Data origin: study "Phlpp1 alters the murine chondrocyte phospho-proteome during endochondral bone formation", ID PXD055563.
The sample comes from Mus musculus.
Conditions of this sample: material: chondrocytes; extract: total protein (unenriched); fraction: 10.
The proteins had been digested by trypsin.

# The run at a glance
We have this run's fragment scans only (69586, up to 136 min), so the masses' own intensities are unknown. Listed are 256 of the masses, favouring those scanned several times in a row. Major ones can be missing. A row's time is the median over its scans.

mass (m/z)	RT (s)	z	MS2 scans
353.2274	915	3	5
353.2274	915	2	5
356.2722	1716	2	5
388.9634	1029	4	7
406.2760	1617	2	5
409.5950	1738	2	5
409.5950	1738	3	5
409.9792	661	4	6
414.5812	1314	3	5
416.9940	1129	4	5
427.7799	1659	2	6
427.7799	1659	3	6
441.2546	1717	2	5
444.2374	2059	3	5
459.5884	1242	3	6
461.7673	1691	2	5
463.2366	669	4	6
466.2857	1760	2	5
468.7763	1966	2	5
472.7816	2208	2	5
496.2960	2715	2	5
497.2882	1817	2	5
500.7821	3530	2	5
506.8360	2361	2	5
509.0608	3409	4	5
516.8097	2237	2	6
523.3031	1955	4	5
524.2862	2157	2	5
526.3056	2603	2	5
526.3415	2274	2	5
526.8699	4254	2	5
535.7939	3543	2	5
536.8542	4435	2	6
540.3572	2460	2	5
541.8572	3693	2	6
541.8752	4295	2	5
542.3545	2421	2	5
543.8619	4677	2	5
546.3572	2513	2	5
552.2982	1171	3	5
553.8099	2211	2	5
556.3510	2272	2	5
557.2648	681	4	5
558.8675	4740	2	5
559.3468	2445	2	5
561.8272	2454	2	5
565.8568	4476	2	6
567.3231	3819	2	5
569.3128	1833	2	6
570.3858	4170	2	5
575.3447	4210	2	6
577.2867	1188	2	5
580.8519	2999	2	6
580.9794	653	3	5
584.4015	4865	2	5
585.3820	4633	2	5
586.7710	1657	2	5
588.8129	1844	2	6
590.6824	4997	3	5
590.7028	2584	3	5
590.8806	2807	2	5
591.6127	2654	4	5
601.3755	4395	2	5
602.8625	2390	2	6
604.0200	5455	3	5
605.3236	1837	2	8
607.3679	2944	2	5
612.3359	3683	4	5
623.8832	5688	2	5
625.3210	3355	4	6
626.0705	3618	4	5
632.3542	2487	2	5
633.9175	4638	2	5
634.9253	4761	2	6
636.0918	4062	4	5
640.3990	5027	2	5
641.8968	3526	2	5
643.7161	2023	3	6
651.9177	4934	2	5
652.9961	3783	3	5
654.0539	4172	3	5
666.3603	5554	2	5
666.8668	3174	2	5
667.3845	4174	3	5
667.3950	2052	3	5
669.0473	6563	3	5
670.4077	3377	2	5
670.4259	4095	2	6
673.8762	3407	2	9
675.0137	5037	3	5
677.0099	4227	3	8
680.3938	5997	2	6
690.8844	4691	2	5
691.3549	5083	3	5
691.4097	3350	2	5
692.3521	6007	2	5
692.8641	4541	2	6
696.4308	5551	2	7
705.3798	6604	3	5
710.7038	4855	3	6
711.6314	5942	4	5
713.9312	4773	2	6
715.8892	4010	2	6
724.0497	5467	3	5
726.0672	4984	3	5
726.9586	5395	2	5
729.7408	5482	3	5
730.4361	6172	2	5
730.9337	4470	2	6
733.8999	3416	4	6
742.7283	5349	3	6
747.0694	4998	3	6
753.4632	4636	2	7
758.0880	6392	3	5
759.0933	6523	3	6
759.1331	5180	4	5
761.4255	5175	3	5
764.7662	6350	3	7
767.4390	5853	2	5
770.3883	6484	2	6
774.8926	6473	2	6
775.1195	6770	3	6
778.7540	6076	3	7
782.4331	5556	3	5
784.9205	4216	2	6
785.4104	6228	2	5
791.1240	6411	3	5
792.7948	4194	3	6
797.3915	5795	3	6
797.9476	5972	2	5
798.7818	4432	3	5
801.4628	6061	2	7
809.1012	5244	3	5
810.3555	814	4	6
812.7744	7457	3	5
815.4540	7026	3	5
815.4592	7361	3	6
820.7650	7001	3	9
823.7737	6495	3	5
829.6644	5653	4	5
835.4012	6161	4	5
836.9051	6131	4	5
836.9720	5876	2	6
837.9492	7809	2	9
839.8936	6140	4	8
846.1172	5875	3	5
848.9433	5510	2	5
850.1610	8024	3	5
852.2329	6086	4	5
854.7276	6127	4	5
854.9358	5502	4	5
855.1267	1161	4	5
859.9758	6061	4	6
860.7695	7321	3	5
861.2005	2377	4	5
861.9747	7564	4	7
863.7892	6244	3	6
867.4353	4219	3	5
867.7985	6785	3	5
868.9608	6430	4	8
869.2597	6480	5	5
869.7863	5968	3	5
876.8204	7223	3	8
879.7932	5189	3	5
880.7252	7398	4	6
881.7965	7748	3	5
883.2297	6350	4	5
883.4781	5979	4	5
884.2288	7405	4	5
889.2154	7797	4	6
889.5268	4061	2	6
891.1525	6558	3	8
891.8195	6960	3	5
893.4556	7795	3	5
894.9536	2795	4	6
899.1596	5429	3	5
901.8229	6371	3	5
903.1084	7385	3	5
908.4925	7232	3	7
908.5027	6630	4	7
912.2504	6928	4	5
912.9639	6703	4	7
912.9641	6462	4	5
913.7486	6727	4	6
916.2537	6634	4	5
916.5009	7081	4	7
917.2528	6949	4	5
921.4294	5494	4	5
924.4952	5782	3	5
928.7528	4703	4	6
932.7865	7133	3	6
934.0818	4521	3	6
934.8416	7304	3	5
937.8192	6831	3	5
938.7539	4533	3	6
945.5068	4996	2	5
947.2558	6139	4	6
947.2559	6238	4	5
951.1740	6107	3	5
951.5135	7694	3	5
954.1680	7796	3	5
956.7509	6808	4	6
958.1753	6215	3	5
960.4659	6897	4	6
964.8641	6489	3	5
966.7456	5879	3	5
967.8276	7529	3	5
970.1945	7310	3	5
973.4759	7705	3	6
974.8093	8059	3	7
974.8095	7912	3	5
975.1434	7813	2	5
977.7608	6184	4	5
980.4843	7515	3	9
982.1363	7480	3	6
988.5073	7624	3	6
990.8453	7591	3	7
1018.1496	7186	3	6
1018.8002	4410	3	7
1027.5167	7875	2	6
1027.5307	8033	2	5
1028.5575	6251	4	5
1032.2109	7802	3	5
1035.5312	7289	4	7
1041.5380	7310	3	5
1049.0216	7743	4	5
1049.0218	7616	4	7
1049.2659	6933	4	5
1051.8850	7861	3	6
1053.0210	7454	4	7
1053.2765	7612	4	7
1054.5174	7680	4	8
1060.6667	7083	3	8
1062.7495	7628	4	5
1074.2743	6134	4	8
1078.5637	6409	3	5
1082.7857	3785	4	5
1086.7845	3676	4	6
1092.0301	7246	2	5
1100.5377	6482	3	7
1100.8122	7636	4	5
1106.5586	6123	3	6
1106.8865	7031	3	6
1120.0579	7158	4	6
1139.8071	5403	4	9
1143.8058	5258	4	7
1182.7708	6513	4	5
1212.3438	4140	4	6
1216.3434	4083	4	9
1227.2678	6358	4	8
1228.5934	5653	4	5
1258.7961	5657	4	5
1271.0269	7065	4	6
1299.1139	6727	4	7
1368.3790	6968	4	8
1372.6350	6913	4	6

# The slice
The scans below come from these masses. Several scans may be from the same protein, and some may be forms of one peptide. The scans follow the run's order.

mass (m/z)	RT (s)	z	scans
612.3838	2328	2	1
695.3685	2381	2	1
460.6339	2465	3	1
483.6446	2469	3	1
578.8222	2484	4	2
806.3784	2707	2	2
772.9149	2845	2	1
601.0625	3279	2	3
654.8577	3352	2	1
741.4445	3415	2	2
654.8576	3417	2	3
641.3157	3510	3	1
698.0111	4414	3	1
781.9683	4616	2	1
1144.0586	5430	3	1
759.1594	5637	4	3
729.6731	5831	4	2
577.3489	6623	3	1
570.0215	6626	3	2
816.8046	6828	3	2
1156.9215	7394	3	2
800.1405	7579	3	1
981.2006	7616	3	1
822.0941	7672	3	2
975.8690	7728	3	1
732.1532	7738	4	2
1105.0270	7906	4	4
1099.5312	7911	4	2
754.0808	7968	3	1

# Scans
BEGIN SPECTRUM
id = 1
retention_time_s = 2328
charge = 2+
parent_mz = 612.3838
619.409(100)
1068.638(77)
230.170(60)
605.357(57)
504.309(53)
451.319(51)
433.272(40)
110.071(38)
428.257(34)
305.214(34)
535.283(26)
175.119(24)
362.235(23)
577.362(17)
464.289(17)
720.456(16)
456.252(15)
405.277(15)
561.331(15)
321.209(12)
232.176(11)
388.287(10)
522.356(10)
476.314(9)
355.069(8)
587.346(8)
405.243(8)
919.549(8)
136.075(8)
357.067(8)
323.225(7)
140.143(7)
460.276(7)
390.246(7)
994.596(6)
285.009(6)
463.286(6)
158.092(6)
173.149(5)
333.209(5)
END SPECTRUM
Peaks accounted for: 451.319 y1+, 522.356 y2+, 619.409 y3+, 720.456 y4+, 362.235 b1+, 433.272 b2+, 504.309 b3+, 605.357 b4+, 587.346 b4-H2O+, 405.277 a2+, 476.314 a3+, 577.362 a4+, 305.214 tag ion
ID: (+304.21)-GAATPAK(+304.21) (0.99)

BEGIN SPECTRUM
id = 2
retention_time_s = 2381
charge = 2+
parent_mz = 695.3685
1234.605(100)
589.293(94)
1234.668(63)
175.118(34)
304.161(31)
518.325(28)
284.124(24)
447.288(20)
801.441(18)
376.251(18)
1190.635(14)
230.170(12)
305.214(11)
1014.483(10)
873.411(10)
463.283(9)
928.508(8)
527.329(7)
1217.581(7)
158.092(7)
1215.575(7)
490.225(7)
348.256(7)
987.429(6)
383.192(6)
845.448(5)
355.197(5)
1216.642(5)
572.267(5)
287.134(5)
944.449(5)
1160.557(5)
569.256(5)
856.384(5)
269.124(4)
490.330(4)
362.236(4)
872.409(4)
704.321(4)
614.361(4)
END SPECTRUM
Peaks accounted for: 175.118 y1+, 304.161 y2+, 490.225 y4+, 589.293 y5+, 704.321 y6+, 872.409 y8+, 1014.483 y10+, 376.251 b1+, 447.288 b2+, 518.325 b3+, 801.441 b6+, 158.092 y1-NH3+, 287.134 y2-NH3+, 572.267 y5-NH3+, 348.256 a1+, 490.330 a3+, 284.124 PAD internal, 383.192 PADV internal, 569.256 PADVGE internal, 305.214 tag ion
ID: (+304.21)-AAAPADVGEER (0.99)

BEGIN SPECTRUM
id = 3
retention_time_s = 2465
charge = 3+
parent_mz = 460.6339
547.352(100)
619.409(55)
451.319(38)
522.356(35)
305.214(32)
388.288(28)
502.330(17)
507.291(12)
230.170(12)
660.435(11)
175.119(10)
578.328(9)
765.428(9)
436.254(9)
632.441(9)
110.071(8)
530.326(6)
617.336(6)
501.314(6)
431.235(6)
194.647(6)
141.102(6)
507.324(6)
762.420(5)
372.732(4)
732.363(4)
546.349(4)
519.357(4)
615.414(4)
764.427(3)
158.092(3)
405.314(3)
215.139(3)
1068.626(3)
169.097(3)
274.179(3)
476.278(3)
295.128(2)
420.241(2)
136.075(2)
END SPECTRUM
Peaks accounted for: 451.319 y1+, 522.356 y2+, 619.409 y3+, 547.352 b2+, 274.179 b2++, 660.435 b3+, 530.326 b2-NH3+, 372.732 b4-NH3++, 405.314 a1+, 519.357 a2+, 632.441 a3+, 141.102 PA-CO internal, 169.097 PA internal, 215.139 IT internal, 305.214 tag ion
ID: K(+304.21)NITPAK(+304.21) (0.65)

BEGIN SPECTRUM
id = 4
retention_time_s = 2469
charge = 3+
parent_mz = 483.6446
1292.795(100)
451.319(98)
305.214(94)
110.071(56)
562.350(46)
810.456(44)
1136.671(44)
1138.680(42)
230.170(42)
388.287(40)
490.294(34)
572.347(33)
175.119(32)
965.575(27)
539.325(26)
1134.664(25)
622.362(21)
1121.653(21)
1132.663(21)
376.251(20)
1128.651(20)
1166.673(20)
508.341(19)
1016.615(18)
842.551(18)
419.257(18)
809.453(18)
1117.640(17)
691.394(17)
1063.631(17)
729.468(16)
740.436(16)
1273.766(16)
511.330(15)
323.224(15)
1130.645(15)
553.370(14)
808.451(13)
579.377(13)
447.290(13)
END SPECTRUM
Peaks accounted for: 451.319 y1+, 579.377 y2+, 562.350 y2-NH3+, 572.347 b2-NH3+, 740.436 b4-NH3+, 305.214 tag ion
ID: (+304.21)-RQPAIQK(+304.21) (0.90)

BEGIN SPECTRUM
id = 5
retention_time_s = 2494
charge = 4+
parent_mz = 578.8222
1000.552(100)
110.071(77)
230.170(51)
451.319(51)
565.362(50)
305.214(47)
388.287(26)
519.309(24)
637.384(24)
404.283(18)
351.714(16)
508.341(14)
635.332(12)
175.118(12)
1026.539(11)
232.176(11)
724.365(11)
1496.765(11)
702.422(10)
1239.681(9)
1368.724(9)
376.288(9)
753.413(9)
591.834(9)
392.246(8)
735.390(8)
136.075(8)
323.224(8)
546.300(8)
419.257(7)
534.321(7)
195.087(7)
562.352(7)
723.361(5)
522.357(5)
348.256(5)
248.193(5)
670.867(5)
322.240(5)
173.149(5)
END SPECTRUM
Peaks accounted for: 451.319 y1+, 508.341 y2+, 565.362 y3+, 702.422 y4+, 351.714 y4++, 419.257 b1+, 635.332 b3+, 534.321 b4++, 591.834 b5++, 1239.681 b6+, 1368.724 b7+, 110.071 imm(H), 305.214 tag ion
ID: (+304.21)-NTDK(+304.21)N(+0.98)GEELHGGK(+304.21) (0.99)

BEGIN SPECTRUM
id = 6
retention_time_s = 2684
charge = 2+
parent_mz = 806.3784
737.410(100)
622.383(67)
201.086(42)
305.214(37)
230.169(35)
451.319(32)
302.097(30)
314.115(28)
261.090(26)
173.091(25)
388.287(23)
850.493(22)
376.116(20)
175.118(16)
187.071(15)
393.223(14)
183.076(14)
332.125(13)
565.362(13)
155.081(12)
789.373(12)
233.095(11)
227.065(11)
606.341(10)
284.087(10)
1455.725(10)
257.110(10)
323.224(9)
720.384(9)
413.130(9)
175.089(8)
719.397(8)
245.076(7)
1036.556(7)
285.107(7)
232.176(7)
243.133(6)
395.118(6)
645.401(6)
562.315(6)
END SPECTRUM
Peaks accounted for: 451.319 y1+, 565.362 y2+, 622.383 y3+, 737.410 y4+, 850.493 y5+, 1036.556 y7+, 201.086 b2+, 332.125 b3+, 719.397 y4-H2O+, 720.384 y4-NH3+, 183.076 b2-H2O+, 314.115 b3-H2O+, 173.091 a2+, 187.071 GE internal, 227.065 ED-H2O internal, 233.095 ME-CO internal, 243.133 EI internal, 245.076 ED internal, 261.090 ME internal, 284.087 EDG-H2O internal, 302.097 EDG internal, 376.116 MED internal, 305.214 tag ion
ID: EAMEDGEIDGNK(+304.21) (0.99)

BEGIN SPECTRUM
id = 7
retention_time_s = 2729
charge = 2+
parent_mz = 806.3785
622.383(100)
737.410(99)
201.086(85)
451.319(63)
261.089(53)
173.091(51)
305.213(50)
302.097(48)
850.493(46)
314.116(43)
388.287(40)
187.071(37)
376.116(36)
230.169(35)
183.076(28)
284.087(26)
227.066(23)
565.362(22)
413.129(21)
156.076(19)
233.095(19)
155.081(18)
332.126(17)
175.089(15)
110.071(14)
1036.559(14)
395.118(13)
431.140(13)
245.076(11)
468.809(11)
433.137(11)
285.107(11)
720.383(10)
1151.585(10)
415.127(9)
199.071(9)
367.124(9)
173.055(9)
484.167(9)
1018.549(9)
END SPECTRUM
Same precursor as scan 6. The peaks in common include scan 6's b2+, b3+, y1+, y2+, y3+, y4+, y5+ and y7+.
Peaks accounted for: 451.319 y1+, 565.362 y2+, 622.383 y3+, 737.410 y4+, 850.493 y5+, 1036.559 y7+, 1151.585 y8+, 201.086 b2+, 332.126 b3+, 720.383 y4-NH3+, 1018.549 y7-H2O+, 183.076 b2-H2O+, 314.116 b3-H2O+, 173.091 a2+, 173.055 DG internal, 187.071 GE internal, 227.066 ED-H2O internal, 233.095 ME-CO internal, 245.076 ED internal, 261.089 ME internal, 284.087 EDG-H2O internal, 302.097 EDG internal, 376.116 MED internal, 431.140 EDGE internal, 433.137 MEDG internal, 305.213 tag ion
ID: EAMEDGEIDGNK(+304.21) (0.99)

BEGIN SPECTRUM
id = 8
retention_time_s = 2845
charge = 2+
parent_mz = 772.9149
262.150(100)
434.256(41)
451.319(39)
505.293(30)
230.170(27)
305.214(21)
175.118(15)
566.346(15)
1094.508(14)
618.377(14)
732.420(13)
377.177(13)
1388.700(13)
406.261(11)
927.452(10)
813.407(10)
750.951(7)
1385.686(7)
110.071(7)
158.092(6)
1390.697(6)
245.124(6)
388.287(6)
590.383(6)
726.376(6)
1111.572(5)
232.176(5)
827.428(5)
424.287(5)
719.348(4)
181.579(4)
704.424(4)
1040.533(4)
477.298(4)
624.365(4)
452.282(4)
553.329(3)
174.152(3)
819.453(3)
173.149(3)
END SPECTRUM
Peaks accounted for: 451.319 y1+, 566.346 y2+, 726.376 y3+, 813.407 y4+, 927.452 y5+, 1040.533 y6+, 1111.572 y7+, 434.256 b1+, 505.293 b2+, 618.377 b3+, 732.420 b4+, 819.453 b5+, 1094.508 b7+, 406.261 a1+, 477.298 a2+, 590.383 a3+, 704.424 a4+, 305.214 tag ion
ID: (+304.21)-EALNSC(+57.02)N(+0.98)K(+304.21) (0.99)

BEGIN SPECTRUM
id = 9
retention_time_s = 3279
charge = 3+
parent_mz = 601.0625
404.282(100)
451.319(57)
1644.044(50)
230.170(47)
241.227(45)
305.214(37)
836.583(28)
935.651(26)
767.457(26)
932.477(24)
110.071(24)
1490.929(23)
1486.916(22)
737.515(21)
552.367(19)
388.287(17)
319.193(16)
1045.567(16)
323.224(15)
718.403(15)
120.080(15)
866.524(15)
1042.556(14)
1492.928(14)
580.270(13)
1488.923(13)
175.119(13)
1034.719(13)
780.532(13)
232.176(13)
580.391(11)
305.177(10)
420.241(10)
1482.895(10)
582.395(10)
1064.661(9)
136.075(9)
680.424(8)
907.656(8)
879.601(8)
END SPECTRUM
Peaks accounted for: 451.319 y1+, 552.367 y2+, 680.424 y3+, 767.457 y4+, 866.524 y5+, 1064.661 y7+, 737.515 b1+, 836.583 b2+, 935.651 b3+, 1034.719 b4+, 907.656 a3+, 305.214 tag ion
ID: (+304.21)-K(+304.21)VVVSQTK(+304.21) (0.99)

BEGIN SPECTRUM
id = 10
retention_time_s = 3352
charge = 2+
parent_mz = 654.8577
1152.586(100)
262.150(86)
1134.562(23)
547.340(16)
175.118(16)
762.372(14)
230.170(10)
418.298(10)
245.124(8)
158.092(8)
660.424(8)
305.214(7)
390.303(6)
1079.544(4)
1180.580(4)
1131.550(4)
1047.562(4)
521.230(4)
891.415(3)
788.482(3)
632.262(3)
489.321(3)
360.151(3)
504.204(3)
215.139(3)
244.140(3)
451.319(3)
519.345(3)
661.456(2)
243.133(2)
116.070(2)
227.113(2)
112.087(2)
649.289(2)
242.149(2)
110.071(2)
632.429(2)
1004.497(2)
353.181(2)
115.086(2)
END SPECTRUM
Peaks accounted for: 175.118 y1+, 262.150 y2+, 521.230 y5+, 649.289 y6+, 762.372 y7+, 891.415 y8+, 418.298 b1+, 547.340 b2+, 660.424 b3+, 788.482 b4+, 1047.562 b7+, 158.092 y1-NH3+, 244.140 y2-H2O+, 245.124 y2-NH3+, 360.151 y3-NH3+, 504.204 y5-NH3+, 632.262 y6-NH3+, 390.303 a1+, 519.345 a2+, 632.429 a3+, 215.139 EL-CO internal, 242.149 LQ internal, 243.133 EL internal, 112.087 imm(R-NH3), 305.214 tag ion
ID: (+304.21)-LELQGSN(+0.98)SR (0.99)

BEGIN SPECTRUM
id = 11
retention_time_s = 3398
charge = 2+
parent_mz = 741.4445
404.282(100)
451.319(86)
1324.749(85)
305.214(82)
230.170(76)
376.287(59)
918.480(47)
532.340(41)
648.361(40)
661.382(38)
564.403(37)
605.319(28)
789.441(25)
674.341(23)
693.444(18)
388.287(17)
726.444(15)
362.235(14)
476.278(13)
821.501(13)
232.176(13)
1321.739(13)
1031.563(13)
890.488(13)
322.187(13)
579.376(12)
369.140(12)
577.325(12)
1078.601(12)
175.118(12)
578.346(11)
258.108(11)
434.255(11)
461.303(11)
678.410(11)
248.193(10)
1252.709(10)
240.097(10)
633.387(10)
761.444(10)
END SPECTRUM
Peaks accounted for: 451.319 y1+, 564.403 y2+, 693.444 y3+, 821.501 y4+, 1078.601 y6+, 404.282 b1+, 532.340 b2+, 661.382 b3+, 789.441 b4+, 918.480 b5+, 1031.563 b6+, 376.287 a1+, 633.387 a3+, 761.444 a4+, 890.488 a5+, 240.097 QE-H2O internal, 258.108 QE internal, 305.214 tag ion
ID: (+304.21)-VQEQELK(+304.21) (0.99)

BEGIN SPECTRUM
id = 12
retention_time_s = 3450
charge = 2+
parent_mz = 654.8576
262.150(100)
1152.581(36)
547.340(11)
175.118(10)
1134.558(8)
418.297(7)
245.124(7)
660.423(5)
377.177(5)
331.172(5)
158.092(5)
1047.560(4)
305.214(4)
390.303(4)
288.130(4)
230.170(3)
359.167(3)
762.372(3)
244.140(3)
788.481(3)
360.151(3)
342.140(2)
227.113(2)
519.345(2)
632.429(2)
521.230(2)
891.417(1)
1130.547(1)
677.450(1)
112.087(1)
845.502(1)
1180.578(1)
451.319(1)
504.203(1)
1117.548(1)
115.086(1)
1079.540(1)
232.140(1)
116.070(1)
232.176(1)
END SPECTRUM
The same precursor as scan 10, but 2 min later. Recurring here: scan 10's b3+, b4+, b7+, y1+, y2+, y5+, y7+ and y8+.
Peaks accounted for: 175.118 y1+, 262.150 y2+, 377.177 y3+, 521.230 y5+, 762.372 y7+, 891.417 y8+, 418.297 b1+, 547.340 b2+, 660.423 b3+, 788.481 b4+, 845.502 b5+, 1047.560 b7+, 158.092 y1-NH3+, 244.140 y2-H2O+, 245.124 y2-NH3+, 359.167 y3-H2O+, 360.151 y3-NH3+, 504.203 y5-NH3+, 390.303 a1+, 519.345 a2+, 632.429 a3+, 112.087 imm(R-NH3), 305.214 tag ion
ID: (+304.21)-LELQGSN(+0.98)SR (0.99)

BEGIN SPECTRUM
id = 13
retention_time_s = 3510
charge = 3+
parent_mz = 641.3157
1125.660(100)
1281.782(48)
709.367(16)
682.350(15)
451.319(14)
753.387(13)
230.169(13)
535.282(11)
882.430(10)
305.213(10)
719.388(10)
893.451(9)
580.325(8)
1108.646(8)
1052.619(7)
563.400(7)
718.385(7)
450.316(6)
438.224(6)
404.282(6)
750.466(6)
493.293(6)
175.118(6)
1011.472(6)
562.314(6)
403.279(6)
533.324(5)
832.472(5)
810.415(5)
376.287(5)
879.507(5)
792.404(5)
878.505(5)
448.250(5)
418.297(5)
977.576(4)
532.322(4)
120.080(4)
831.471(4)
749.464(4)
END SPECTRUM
Peaks accounted for: 175.118 y1+, 448.250 y4+, 535.282 y5+, 682.350 y6+, 753.387 y7+, 882.430 y8+, 1011.472 y9+, 493.293 b2+, 580.325 b3+, 709.367 b4+, 810.415 b5+, 562.314 b3-H2O+, 792.404 b5-H2O+, 893.451 b6-H2O+, 120.080 imm(F), 305.213 tag ion
ID: (+304.21)-STSETTEEAFSSSVR (0.99)

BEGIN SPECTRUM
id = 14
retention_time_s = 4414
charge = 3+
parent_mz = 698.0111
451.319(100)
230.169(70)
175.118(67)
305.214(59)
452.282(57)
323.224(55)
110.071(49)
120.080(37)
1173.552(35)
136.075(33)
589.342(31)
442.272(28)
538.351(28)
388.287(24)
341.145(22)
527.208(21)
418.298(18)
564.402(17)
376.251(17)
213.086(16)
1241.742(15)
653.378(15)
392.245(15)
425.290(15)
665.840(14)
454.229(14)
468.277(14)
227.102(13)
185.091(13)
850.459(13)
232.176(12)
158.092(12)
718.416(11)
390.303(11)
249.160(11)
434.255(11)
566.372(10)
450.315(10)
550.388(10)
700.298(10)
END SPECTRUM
Peaks accounted for: 451.319 y1+, 538.351 y2+, 653.378 y3+, 213.086 b2+, 527.208 b5+, 850.459 y6-H2O+, 185.091 a2+, 305.214 tag ion
ID: DPEGQPGGELMLGGTDSK(+304.21) (0.90)

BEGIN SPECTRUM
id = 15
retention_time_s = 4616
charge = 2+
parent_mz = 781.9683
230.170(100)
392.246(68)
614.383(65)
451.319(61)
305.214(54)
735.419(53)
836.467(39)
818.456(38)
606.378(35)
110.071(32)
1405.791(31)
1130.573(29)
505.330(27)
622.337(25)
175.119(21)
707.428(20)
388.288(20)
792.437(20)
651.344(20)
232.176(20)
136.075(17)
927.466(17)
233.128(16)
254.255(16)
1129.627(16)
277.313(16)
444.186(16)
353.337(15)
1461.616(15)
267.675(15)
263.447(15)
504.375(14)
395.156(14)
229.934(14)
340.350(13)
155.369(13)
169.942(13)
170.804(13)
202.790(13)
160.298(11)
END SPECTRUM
Peaks accounted for: 451.319 y1+, 614.383 y2+, 392.246 b1+, 505.330 b2+, 606.378 b3+, 735.419 b4+, 836.467 b5+, 818.456 b5-H2O+, 707.428 a4+, 136.075 imm(Y), 305.214 tag ion
ID: (+304.21)-SLTETIYK(+304.21) (0.99)

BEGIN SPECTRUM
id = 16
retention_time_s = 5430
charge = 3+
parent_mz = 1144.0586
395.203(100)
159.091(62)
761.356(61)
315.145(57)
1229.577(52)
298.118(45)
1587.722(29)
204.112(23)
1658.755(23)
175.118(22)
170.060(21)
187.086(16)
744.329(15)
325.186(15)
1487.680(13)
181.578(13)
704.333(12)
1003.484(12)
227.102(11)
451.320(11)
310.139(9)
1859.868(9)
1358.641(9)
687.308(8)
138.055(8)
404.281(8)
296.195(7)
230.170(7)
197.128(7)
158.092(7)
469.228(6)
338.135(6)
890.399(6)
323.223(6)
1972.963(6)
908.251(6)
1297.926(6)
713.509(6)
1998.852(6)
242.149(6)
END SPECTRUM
Peaks accounted for: none made
ID: unidentified

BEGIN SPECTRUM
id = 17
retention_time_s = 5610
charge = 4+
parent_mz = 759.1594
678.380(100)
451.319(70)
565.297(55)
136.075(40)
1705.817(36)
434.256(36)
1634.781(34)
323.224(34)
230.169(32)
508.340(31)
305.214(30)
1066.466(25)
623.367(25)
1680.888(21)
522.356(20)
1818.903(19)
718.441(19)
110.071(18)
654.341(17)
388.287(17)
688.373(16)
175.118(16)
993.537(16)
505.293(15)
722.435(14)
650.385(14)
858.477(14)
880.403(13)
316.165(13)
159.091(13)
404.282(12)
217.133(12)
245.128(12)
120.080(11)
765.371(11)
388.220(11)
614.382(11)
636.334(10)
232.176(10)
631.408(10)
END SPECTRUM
Peaks accounted for: 451.319 y1+, 522.356 y2+, 434.256 b1+, 505.293 b2+, 636.334 b3+, 765.371 b4+, 880.403 b5+, 1066.466 b7+, 159.091 imm(W), 305.214 tag ion
ID: (+304.21)-EAMEDGEIDGNK(+304.21)VTLDWAK(+304.21) (0.90)

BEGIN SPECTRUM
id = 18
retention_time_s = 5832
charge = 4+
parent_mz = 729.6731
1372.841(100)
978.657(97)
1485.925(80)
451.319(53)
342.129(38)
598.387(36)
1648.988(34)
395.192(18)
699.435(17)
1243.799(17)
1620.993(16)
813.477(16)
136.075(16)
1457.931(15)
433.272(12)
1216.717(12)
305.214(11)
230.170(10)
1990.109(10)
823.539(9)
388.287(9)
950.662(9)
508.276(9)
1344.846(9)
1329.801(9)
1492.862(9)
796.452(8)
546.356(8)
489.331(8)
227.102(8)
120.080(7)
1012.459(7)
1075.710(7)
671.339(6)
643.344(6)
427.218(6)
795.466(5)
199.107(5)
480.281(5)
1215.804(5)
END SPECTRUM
Peaks accounted for: 451.319 y1+, 598.387 y2+, 699.435 y3+, 813.477 y4+, 433.272 b1+, 546.356 b2+, 978.657 b3+, 1075.710 b4+, 1243.799 b6+, 1372.841 b7+, 1485.925 b8+, 1648.988 b9+, 1990.109 b12+, 795.466 y4-H2O+, 796.452 y4-NH3+, 950.662 a3+, 1215.804 a6+, 1344.846 a7+, 1457.931 a8+, 1620.993 a9+, 199.107 PE-CO internal, 227.102 PE internal, 342.129 PED internal, 395.192 PPAE internal, 508.276 PPAEL internal, 671.339 PPAELY internal, 120.080 imm(F), 136.075 imm(Y), 305.214 tag ion
ID: (+304.21)-QLK(+304.21)PPAELYPEDINTFK(+304.21) (0.99)

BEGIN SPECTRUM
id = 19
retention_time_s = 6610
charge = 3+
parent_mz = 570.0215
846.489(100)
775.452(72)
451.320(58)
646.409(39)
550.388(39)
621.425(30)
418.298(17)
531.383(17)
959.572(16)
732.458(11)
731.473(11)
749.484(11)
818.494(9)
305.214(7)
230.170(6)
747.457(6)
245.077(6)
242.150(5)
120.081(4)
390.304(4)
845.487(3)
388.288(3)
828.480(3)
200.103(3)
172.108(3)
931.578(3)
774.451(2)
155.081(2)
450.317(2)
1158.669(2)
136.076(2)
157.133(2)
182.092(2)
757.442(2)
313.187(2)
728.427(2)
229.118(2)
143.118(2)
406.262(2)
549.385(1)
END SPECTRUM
Peaks accounted for: 451.320 y1+, 550.388 y2+, 621.425 y3+, 749.484 y4+, 418.298 b1+, 531.383 b2+, 646.409 b3+, 775.452 b4+, 846.489 b5+, 959.572 b6+, 1158.669 b8+, 731.473 y4-H2O+, 732.458 y4-NH3+, 757.442 b4-H2O+, 828.480 b5-H2O+, 390.304 a1+, 747.457 a4+, 818.494 a5+, 931.578 a6+, 172.108 QA-CO internal, 200.103 QA internal, 229.118 LD internal, 242.150 IQ internal, 245.077 DE internal, 313.187 AIQ internal, 305.214 tag ion
ID: (+304.21)-LLDEAIQAVK(+304.21) (0.99)

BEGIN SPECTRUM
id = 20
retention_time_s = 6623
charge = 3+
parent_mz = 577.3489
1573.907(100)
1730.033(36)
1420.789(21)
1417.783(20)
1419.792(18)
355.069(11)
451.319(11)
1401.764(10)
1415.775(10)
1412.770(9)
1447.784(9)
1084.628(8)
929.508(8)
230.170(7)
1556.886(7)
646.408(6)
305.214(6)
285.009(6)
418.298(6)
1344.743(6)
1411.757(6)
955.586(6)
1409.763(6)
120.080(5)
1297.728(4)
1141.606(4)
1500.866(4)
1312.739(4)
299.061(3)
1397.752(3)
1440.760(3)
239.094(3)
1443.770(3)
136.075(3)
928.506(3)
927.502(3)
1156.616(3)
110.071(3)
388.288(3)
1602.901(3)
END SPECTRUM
Peaks accounted for: none made
ID: no reliable match

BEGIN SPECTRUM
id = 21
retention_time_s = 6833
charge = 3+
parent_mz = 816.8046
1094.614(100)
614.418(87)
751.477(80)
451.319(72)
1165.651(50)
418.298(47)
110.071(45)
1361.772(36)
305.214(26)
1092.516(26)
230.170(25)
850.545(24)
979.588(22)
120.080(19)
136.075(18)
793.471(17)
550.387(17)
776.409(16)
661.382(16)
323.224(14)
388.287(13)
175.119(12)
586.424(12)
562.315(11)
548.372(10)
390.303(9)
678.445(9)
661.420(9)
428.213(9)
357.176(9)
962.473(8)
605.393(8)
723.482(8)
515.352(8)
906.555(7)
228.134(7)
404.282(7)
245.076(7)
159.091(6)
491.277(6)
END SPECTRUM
Peaks accounted for: 451.319 y1+, 550.387 y2+, 678.445 y3+, 793.471 y4+, 906.555 y5+, 418.298 b1+, 515.352 b2+, 614.418 b3+, 751.477 b4+, 850.545 b5+, 979.588 b6+, 1094.614 b7+, 1165.651 b8+, 661.420 y3-NH3+, 1361.772 b10-H2O+, 390.303 a1+, 586.424 a3+, 723.482 a4+, 228.134 QV internal, 245.076 ED internal, 357.176 LDQ internal, 110.071 imm(H), 136.075 imm(Y), 305.214 tag ion
ID: (+304.21)-LPVHVEDALTYLDQVK(+304.21) (0.99)

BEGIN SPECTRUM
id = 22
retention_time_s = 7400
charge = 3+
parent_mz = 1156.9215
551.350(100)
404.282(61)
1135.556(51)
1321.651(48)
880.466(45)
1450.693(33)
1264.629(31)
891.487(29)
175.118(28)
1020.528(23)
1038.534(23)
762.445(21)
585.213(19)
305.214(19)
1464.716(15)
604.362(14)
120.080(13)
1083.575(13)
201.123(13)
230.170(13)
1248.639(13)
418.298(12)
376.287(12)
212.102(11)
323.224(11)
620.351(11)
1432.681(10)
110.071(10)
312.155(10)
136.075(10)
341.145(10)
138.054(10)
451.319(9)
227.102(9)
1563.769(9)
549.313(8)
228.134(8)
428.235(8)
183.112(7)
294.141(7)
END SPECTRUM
Peaks accounted for: 175.118 y1+, 549.313 y5+, 620.351 y6+, 880.466 y8+, 1038.534 y10+, 1264.629 y12+, 1321.651 y13+, 1450.693 y14+, 1563.769 y15+, 404.282 b1+, 551.350 b2+, 762.445 b4+, 891.487 b5+, 1020.528 b6+, 1135.556 b7+, 1248.639 b8+, 1464.716 b10+, 1432.681 y14-H2O+, 376.287 a1+, 183.112 VT-H2O internal, 201.123 VT internal, 212.102 PN internal, 227.102 PE internal, 228.134 QV internal, 341.145 PNE internal, 585.213 PNEED internal, 120.080 imm(F), 136.075 imm(Y), 305.214 tag ion
ID: (+304.21)-VFPNEEDLTDLQVTIEGPEGTPYAGGLFR (0.99)

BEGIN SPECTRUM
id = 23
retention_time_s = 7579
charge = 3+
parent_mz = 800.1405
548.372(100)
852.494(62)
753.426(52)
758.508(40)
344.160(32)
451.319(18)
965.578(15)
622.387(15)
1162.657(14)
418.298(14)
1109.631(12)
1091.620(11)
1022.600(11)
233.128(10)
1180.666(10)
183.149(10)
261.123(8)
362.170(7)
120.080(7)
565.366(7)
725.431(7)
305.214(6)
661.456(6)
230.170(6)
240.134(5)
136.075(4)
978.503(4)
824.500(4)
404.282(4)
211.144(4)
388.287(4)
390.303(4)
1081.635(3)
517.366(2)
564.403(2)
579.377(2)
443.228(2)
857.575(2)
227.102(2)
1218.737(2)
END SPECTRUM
Peaks accounted for: 451.319 y1+, 548.372 y2+, 661.456 y3+, 758.508 y4+, 857.575 y5+, 1218.737 y8+, 418.298 b1+, 565.366 b2+, 622.387 b3+, 753.426 b4+, 852.494 b5+, 965.578 b6+, 1022.600 b7+, 1109.631 b8+, 1180.666 b9+, 1091.620 b8-H2O+, 1162.657 b9-H2O+, 390.303 a1+, 725.431 a4+, 824.500 a5+, 1081.635 a8+, 183.149 PL-CO internal, 211.144 PL internal, 233.128 PY-CO internal, 261.123 PY internal, 344.160 PYT-H2O internal, 362.170 PYT internal, 120.080 imm(F), 136.075 imm(Y), 305.214 tag ion
ID: (+304.21)-LFGMVLGSAPYTVPLPK(+304.21) (0.99)

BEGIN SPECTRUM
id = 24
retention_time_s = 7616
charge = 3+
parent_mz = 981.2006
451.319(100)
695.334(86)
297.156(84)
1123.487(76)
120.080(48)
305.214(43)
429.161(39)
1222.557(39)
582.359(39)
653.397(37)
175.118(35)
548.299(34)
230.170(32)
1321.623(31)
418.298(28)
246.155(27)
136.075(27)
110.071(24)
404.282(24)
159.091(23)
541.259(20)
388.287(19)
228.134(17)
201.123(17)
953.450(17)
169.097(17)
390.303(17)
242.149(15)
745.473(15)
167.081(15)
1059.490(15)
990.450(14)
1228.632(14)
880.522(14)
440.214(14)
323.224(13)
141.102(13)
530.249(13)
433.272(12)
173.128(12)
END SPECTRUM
Peaks accounted for: 451.319 y1+, 582.359 y2+, 653.397 y3+, 880.522 y5+, 433.272 b1+, 548.299 b2+, 695.334 b3+, 1123.487 b7+, 1222.557 b8+, 1321.623 b9+, 990.450 b6-H2O+, 1059.490 b7-CH4SO+, 173.128 SL-CO internal, 201.123 SL internal, 228.134 QV internal, 242.149 LQ internal, 429.161 PSED internal, 305.214 tag ion
ID: (+304.21)-QDM(+15.99)PSEDVVSLQVSLINLAMK(+304.21) (0.99)

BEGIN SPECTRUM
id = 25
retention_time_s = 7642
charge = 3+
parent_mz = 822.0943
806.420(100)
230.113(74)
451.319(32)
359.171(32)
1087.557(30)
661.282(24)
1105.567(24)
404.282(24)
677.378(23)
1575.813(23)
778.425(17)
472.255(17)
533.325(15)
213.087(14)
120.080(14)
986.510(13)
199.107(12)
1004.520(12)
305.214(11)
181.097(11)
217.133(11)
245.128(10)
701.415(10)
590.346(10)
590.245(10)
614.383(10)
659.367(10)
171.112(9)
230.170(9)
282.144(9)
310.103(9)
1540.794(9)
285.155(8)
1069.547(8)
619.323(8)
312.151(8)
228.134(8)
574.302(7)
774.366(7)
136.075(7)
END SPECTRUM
Peaks accounted for: 230.113 y2+, 404.282 b1+, 533.325 b2+, 590.346 b3+, 677.378 b4+, 806.420 b5+, 1004.520 b7+, 1105.567 b8+, 213.087 y2-NH3+, 659.367 b4-H2O+, 986.510 b7-H2O+, 1087.557 b8-H2O+, 778.425 a5+, 171.112 IG internal, 181.097 PT-H2O internal, 199.107 PT internal, 217.133 PF-CO internal, 228.134 NL internal, 245.128 PF internal, 285.155 IGN internal, 359.171 PFN internal, 472.255 PFNL internal, 619.323 PFNLF internal, 120.080 imm(F), 305.214 tag ion
ID: (+304.21)-VEGSEPTTPFNLFIGNLNPN (0.90)

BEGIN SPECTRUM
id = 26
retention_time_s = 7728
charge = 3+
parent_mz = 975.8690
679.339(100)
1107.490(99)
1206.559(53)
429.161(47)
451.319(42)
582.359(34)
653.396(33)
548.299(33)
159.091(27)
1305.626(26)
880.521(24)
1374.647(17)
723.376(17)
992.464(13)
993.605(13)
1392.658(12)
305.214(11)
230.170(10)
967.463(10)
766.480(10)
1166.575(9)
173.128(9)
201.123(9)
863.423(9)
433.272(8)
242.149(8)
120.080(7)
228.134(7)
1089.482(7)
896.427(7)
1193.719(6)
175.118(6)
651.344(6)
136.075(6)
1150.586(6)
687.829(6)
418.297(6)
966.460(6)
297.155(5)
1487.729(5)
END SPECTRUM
Compared with scan 24, this peptide measures about 15.99 Da lighter. Shared peaks include that scan's b1+, b2+, y1+, y2+, y3+ and y5+. Shifted by that mass: scan 24's b3+ to 679.339, b7+ to 1107.490, b8+ to 1206.559, b9+ to 1305.626.
Peaks accounted for: 451.319 y1+, 582.359 y2+, 653.396 y3+, 766.480 y4+, 880.521 y5+, 993.605 y6+, 1193.719 y8+, 433.272 b1+, 548.299 b2+, 679.339 b3+, 863.423 b5+, 992.464 b6+, 1107.490 b7+, 1206.559 b8+, 1305.626 b9+, 1392.658 b10+, 1089.482 b7-H2O+, 1374.647 b10-H2O+, 1487.729 b11-H2O+, 651.344 a3+, 173.128 SL-CO internal, 201.123 SL internal, 228.134 QV internal, 242.149 LQ internal, 429.161 PSED internal, 305.214 tag ion
ID: (+304.21)-QDMPSEDVVSLQVSLINLAMK(+304.21) (0.99)

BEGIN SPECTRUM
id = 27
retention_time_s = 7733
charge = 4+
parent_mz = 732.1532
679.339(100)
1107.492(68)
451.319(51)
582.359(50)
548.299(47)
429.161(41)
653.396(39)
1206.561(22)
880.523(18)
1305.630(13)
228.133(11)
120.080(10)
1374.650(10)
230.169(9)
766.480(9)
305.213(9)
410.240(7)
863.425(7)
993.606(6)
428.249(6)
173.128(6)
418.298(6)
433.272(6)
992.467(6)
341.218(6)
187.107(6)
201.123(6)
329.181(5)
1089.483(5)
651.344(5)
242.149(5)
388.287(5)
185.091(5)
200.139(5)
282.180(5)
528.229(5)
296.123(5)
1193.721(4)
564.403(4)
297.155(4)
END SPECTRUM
The same neutral mass as scan 26, in a different charge state and at about the same time. The peaks in common include scan 26's b9+, y1+, y2+, y3+, y4+, y5+, y6+ and y8+.
Peaks accounted for: 451.319 y1+, 582.359 y2+, 653.396 y3+, 766.480 y4+, 880.523 y5+, 993.606 y6+, 1193.721 y8+, 433.272 b1+, 548.299 b2+, 679.339 b3+, 863.425 b5+, 992.467 b6+, 1107.492 b7+, 1206.561 b8+, 1305.630 b9+, 1089.483 b7-H2O+, 1374.650 b10-H2O+, 651.344 a3+, 173.128 SL-CO internal, 185.091 PS internal, 187.107 VS internal, 200.139 QV-CO internal, 201.123 SL internal, 228.133 QV internal, 242.149 LQ internal, 329.181 SLQ internal, 341.218 LQV internal, 428.249 VSLQ internal, 429.161 PSED internal, 528.229 PSEDV internal, 305.213 tag ion
ID: (+304.21)-QDMPSEDVVSLQVSLINLAMK(+304.21) (0.99)

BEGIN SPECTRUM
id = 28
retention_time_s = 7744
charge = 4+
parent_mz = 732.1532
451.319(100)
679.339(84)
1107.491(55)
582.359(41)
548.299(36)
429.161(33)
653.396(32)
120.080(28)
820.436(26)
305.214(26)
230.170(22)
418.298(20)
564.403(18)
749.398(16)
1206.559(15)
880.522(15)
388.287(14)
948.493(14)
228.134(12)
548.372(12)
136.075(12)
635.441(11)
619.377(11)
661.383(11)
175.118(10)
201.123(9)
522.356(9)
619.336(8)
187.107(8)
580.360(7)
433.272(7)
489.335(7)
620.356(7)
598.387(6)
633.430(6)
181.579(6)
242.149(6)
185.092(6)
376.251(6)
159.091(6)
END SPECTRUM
Same precursor as scan 27 and at about the same time. The peaks in common include that scan's b2+, b3+, b7+, b8+, y1+, y2+, y3+ and y5+.
Peaks accounted for: 451.319 y1+, 582.359 y2+, 653.396 y3+, 880.522 y5+, 433.272 b1+, 548.299 b2+, 679.339 b3+, 1107.491 b7+, 1206.559 b8+, 185.092 PS internal, 187.107 VS internal, 201.123 SL internal, 228.134 QV internal, 242.149 LQ internal, 429.161 PSED internal, 305.214 tag ion
ID: (+304.21)-QDMPSEDVVSLQVSLINLAMK(+304.21) (0.90)

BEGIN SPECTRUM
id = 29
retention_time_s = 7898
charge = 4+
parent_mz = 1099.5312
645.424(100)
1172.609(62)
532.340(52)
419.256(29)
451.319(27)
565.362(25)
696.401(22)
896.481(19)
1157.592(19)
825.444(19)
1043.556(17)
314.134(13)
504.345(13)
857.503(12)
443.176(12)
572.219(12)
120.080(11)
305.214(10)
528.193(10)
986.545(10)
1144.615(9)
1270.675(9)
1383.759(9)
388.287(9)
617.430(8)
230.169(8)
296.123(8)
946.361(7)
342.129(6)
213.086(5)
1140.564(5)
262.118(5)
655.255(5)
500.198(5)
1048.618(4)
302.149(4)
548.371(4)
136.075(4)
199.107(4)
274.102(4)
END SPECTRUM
Peaks accounted for: 451.319 y1+, 565.362 y2+, 696.401 y3+, 825.444 y4+, 896.481 y5+, 1157.592 y7+, 1270.675 y8+, 1383.759 y9+, 419.256 b1+, 532.340 b2+, 645.424 b3+, 857.503 b5+, 986.545 b6+, 1172.609 b8+, 1140.564 y7-NH3+, 504.345 a2+, 617.430 a3+, 1144.615 a8+, 199.107 PT internal, 213.086 PD internal, 262.118 NF internal, 274.102 TGD internal, 296.123 PTD-H2O internal, 314.134 PTD internal, 342.129 PDE internal, 443.176 EPTD internal, 528.193 PDEGE internal, 572.219 PTDEE internal, 120.080 imm(F), 305.214 tag ion
ID: (+304.21)-NILPDEGEPTDEETTGDISDSMDFVLLNFAEMNK(+304.21) (0.90)

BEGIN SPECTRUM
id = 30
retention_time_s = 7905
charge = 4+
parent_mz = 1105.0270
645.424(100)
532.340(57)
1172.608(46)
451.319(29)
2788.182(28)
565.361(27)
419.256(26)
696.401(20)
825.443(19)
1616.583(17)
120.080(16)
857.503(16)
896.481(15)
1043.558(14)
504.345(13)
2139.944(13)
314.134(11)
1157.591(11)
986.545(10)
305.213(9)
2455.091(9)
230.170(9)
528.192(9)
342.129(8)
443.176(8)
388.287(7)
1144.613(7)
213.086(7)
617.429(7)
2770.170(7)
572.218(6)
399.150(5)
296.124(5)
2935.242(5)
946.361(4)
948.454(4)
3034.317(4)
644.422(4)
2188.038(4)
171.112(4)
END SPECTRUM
Against scan 29, the neutral mass is about 21.98 Da heavier. Shared peaks include scan 29's b6+, b8+, y1+, y2+, y3+, y4+, y5+ and y7+.
Peaks accounted for: 451.319 y1+, 565.361 y2+, 696.401 y3+, 825.443 y4+, 896.481 y5+, 1157.591 y7+, 419.256 b1+, 532.340 b2+, 645.424 b3+, 857.503 b5+, 986.545 b6+, 1043.558 b7+, 1172.608 b8+, 2139.944 b17+, 2455.091 b20+, 2788.182 b23+, 2935.242 b24+, 3034.317 b25+, 2770.170 b23-H2O+, 504.345 a2+, 617.429 a3+, 1144.613 a8+, 213.086 PD internal, 296.124 PTD-H2O internal, 314.134 PTD internal, 342.129 PDE internal, 399.150 PDEG internal, 443.176 EPTD internal, 528.192 PDEGE internal, 120.080 imm(F), 305.213 tag ion
ID: (+304.21)-NILPDEGEPTDEETTGDISDSMDFVLLNFAEMNK(+304.21) with a sodium ion in place of a proton (+21.982 Da); the site is not settled (0.90)

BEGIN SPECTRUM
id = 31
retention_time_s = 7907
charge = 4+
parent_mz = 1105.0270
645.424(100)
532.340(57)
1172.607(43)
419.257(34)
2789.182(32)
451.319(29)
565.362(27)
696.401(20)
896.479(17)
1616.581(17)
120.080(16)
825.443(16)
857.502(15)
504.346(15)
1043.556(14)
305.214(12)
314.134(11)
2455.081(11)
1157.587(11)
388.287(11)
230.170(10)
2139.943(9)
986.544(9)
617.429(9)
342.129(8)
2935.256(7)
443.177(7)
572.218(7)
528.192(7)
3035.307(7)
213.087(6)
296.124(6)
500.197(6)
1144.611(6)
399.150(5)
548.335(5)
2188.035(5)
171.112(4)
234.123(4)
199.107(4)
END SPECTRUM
Peaks accounted for: 451.319 y1+, 565.362 y2+, 696.401 y3+, 825.443 y4+, 896.479 y5+, 1157.587 y7+, 419.257 b1+, 532.340 b2+, 645.424 b3+, 857.502 b5+, 986.544 b6+, 1172.607 b8+, 2139.943 b17+, 2455.081 b20+, 2935.256 b24+, 548.335 y2-NH3+, 504.346 a2+, 617.429 a3+, 1144.611 a8+, 171.112 PT-CO internal, 199.107 PT internal, 213.087 PD internal, 296.124 PTD-H2O internal, 314.134 PTD internal, 342.129 PDE internal, 399.150 PDEG internal, 443.177 EPTD internal, 528.192 PDEGE internal, 120.080 imm(F), 305.214 tag ion
ID: (+304.21)-NILPDEGEPTDEETTGDISDSMDFVLLNFAEMNK(+304.21) with a sodium ion in place of a proton (+21.982 Da); the site is not settled (0.40)

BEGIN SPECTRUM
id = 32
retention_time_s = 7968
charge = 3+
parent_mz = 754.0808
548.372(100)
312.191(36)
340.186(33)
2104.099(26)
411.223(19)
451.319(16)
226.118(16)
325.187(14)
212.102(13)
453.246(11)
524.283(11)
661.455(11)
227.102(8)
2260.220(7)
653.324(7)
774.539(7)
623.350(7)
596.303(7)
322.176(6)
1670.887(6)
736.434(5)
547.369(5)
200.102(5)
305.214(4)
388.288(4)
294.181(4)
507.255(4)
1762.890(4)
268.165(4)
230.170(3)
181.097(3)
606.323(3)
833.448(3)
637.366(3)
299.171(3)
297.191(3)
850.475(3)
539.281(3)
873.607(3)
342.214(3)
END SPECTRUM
Peaks accounted for: 1670.887 y14+, 1762.890 b13+, 2260.220 precursor+, 305.214 tag ion
ID: (+304.21)-VADLYELVQYAGNIIPR and a sodium ion in place of a proton (+21.982 Da), position not fixed by the fragments (0.40); (+304.21)-SVSRSESDGLNYIPK(+304.21) (0.10)
Another sequence also explains some of the peaks.

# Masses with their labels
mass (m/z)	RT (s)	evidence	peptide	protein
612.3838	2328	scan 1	(+304.21)-GAATPAK(+304.21)	Ncl
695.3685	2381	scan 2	(+304.21)-AAAPADVGEER	Mepce
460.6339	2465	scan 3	K(+304.21)NITPAK(+304.21) (uncertain)	Ncl, if the peptide is right
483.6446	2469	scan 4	(+304.21)-RQPAIQK(+304.21)	Sin3b
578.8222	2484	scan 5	(+304.21)-NTDK(+304.21)N(+0.98)GEELHGGK(+304.21)	Vps35
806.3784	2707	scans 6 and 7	EAMEDGEIDGNK(+304.21)	Ncl
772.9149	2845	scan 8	(+304.21)-EALNSC(+57.02)N(+0.98)K(+304.21)	Ncl
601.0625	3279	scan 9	(+304.21)-K(+304.21)VVVSQTK(+304.21)	Ncl
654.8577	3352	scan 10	(+304.21)-LELQGSN(+0.98)SR	Ncl
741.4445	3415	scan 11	(+304.21)-VQEQELK(+304.21)	Immt
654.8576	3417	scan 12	(+304.21)-LELQGSN(+0.98)SR	Ncl
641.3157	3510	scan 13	(+304.21)-STSETTEEAFSSSVR	Immt
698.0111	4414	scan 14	DPEGQPGGELMLGGTDSK(+304.21)	Ctsd
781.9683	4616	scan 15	(+304.21)-SLTETIYK(+304.21)	Mepce
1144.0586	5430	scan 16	unlabelled	-
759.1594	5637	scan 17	(+304.21)-EAMEDGEIDGNK(+304.21)VTLDWAK(+304.21)	Ncl
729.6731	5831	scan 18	(+304.21)-QLK(+304.21)PPAELYPEDINTFK(+304.21)	Immt
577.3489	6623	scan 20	unlabelled	-
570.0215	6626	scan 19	(+304.21)-LLDEAIQAVK(+304.21)	Vps35
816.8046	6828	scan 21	(+304.21)-LPVHVEDALTYLDQVK(+304.21)	Sin3b
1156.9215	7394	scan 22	(+304.21)-VFPNEEDLTDLQVTIEGPEGTPYAGGLFR	Ube2s
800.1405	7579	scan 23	(+304.21)-LFGMVLGSAPYTVPLPK(+304.21)	Immt
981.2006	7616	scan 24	(+304.21)-QDM(+15.99)PSEDVVSLQVSLINLAMK(+304.21)	Vps35
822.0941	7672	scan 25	(+304.21)-VEGSEPTTPFNLFIGNLNPN	Ncl
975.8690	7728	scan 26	(+304.21)-QDMPSEDVVSLQVSLINLAMK(+304.21)	Vps35
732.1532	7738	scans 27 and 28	(+304.21)-QDMPSEDVVSLQVSLINLAMK(+304.21)	Vps35
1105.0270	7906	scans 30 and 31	(+304.21)-NILPDEGEPTDEETTGDISDSMDFVLLNFAEMNK(+304.21) plus a sodium ion in place of a proton (+21.982 Da), site not determined	Vps35
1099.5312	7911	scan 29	(+304.21)-NILPDEGEPTDEETTGDISDSMDFVLLNFAEMNK(+304.21)	Vps35
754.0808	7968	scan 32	(+304.21)-VADLYELVQYAGNIIPR with a sodium ion in place of a proton (+21.982 Da) (unlocalised) (only a guess)	Vps35, if the peptide is right

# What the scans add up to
- Scans 1, 6, 7, 8, 9, 10, 12, 17 and 25: 7 peptides of Nucleolin (Ncl, P09405). These scans cover residues 63-70, 126-132, 300-319, 539-546, 556-564 and 625-643 of its 707 residues. Scan 3 may belong here too.
- Scans 2 and 15: 2 peptides of 7SK snRNA methylphosphate capping enzyme (Mepce, Q8K3A9). These scans cover residues 80-90 and 605-612 of its 666 residues.
- Scans 4 and 21: 2 peptides of Paired amphipathic helix protein Sin3b (Sin3b, Q62141). These scans cover residues 30-45 and 634-640 of its 1098 residues.
- Scans 5, 19, 24, 26, 27, 28, 29 and 30: 4 peptides of Vacuolar protein sorting-associated protein 35 (Vps35, Q9EQH3). These scans cover residues 15-24, 159-192, 340-360 and 682-694 of its 796 residues. Scans 31 and 32 may belong here too.
- Scans 11, 13, 18 and 23: 4 peptides of MICOS complex subunit Mic60 (Immt, Q8CAQ8). These scans cover residues 85-101, 180-194, 499-505 and 672-688 of its 757 residues.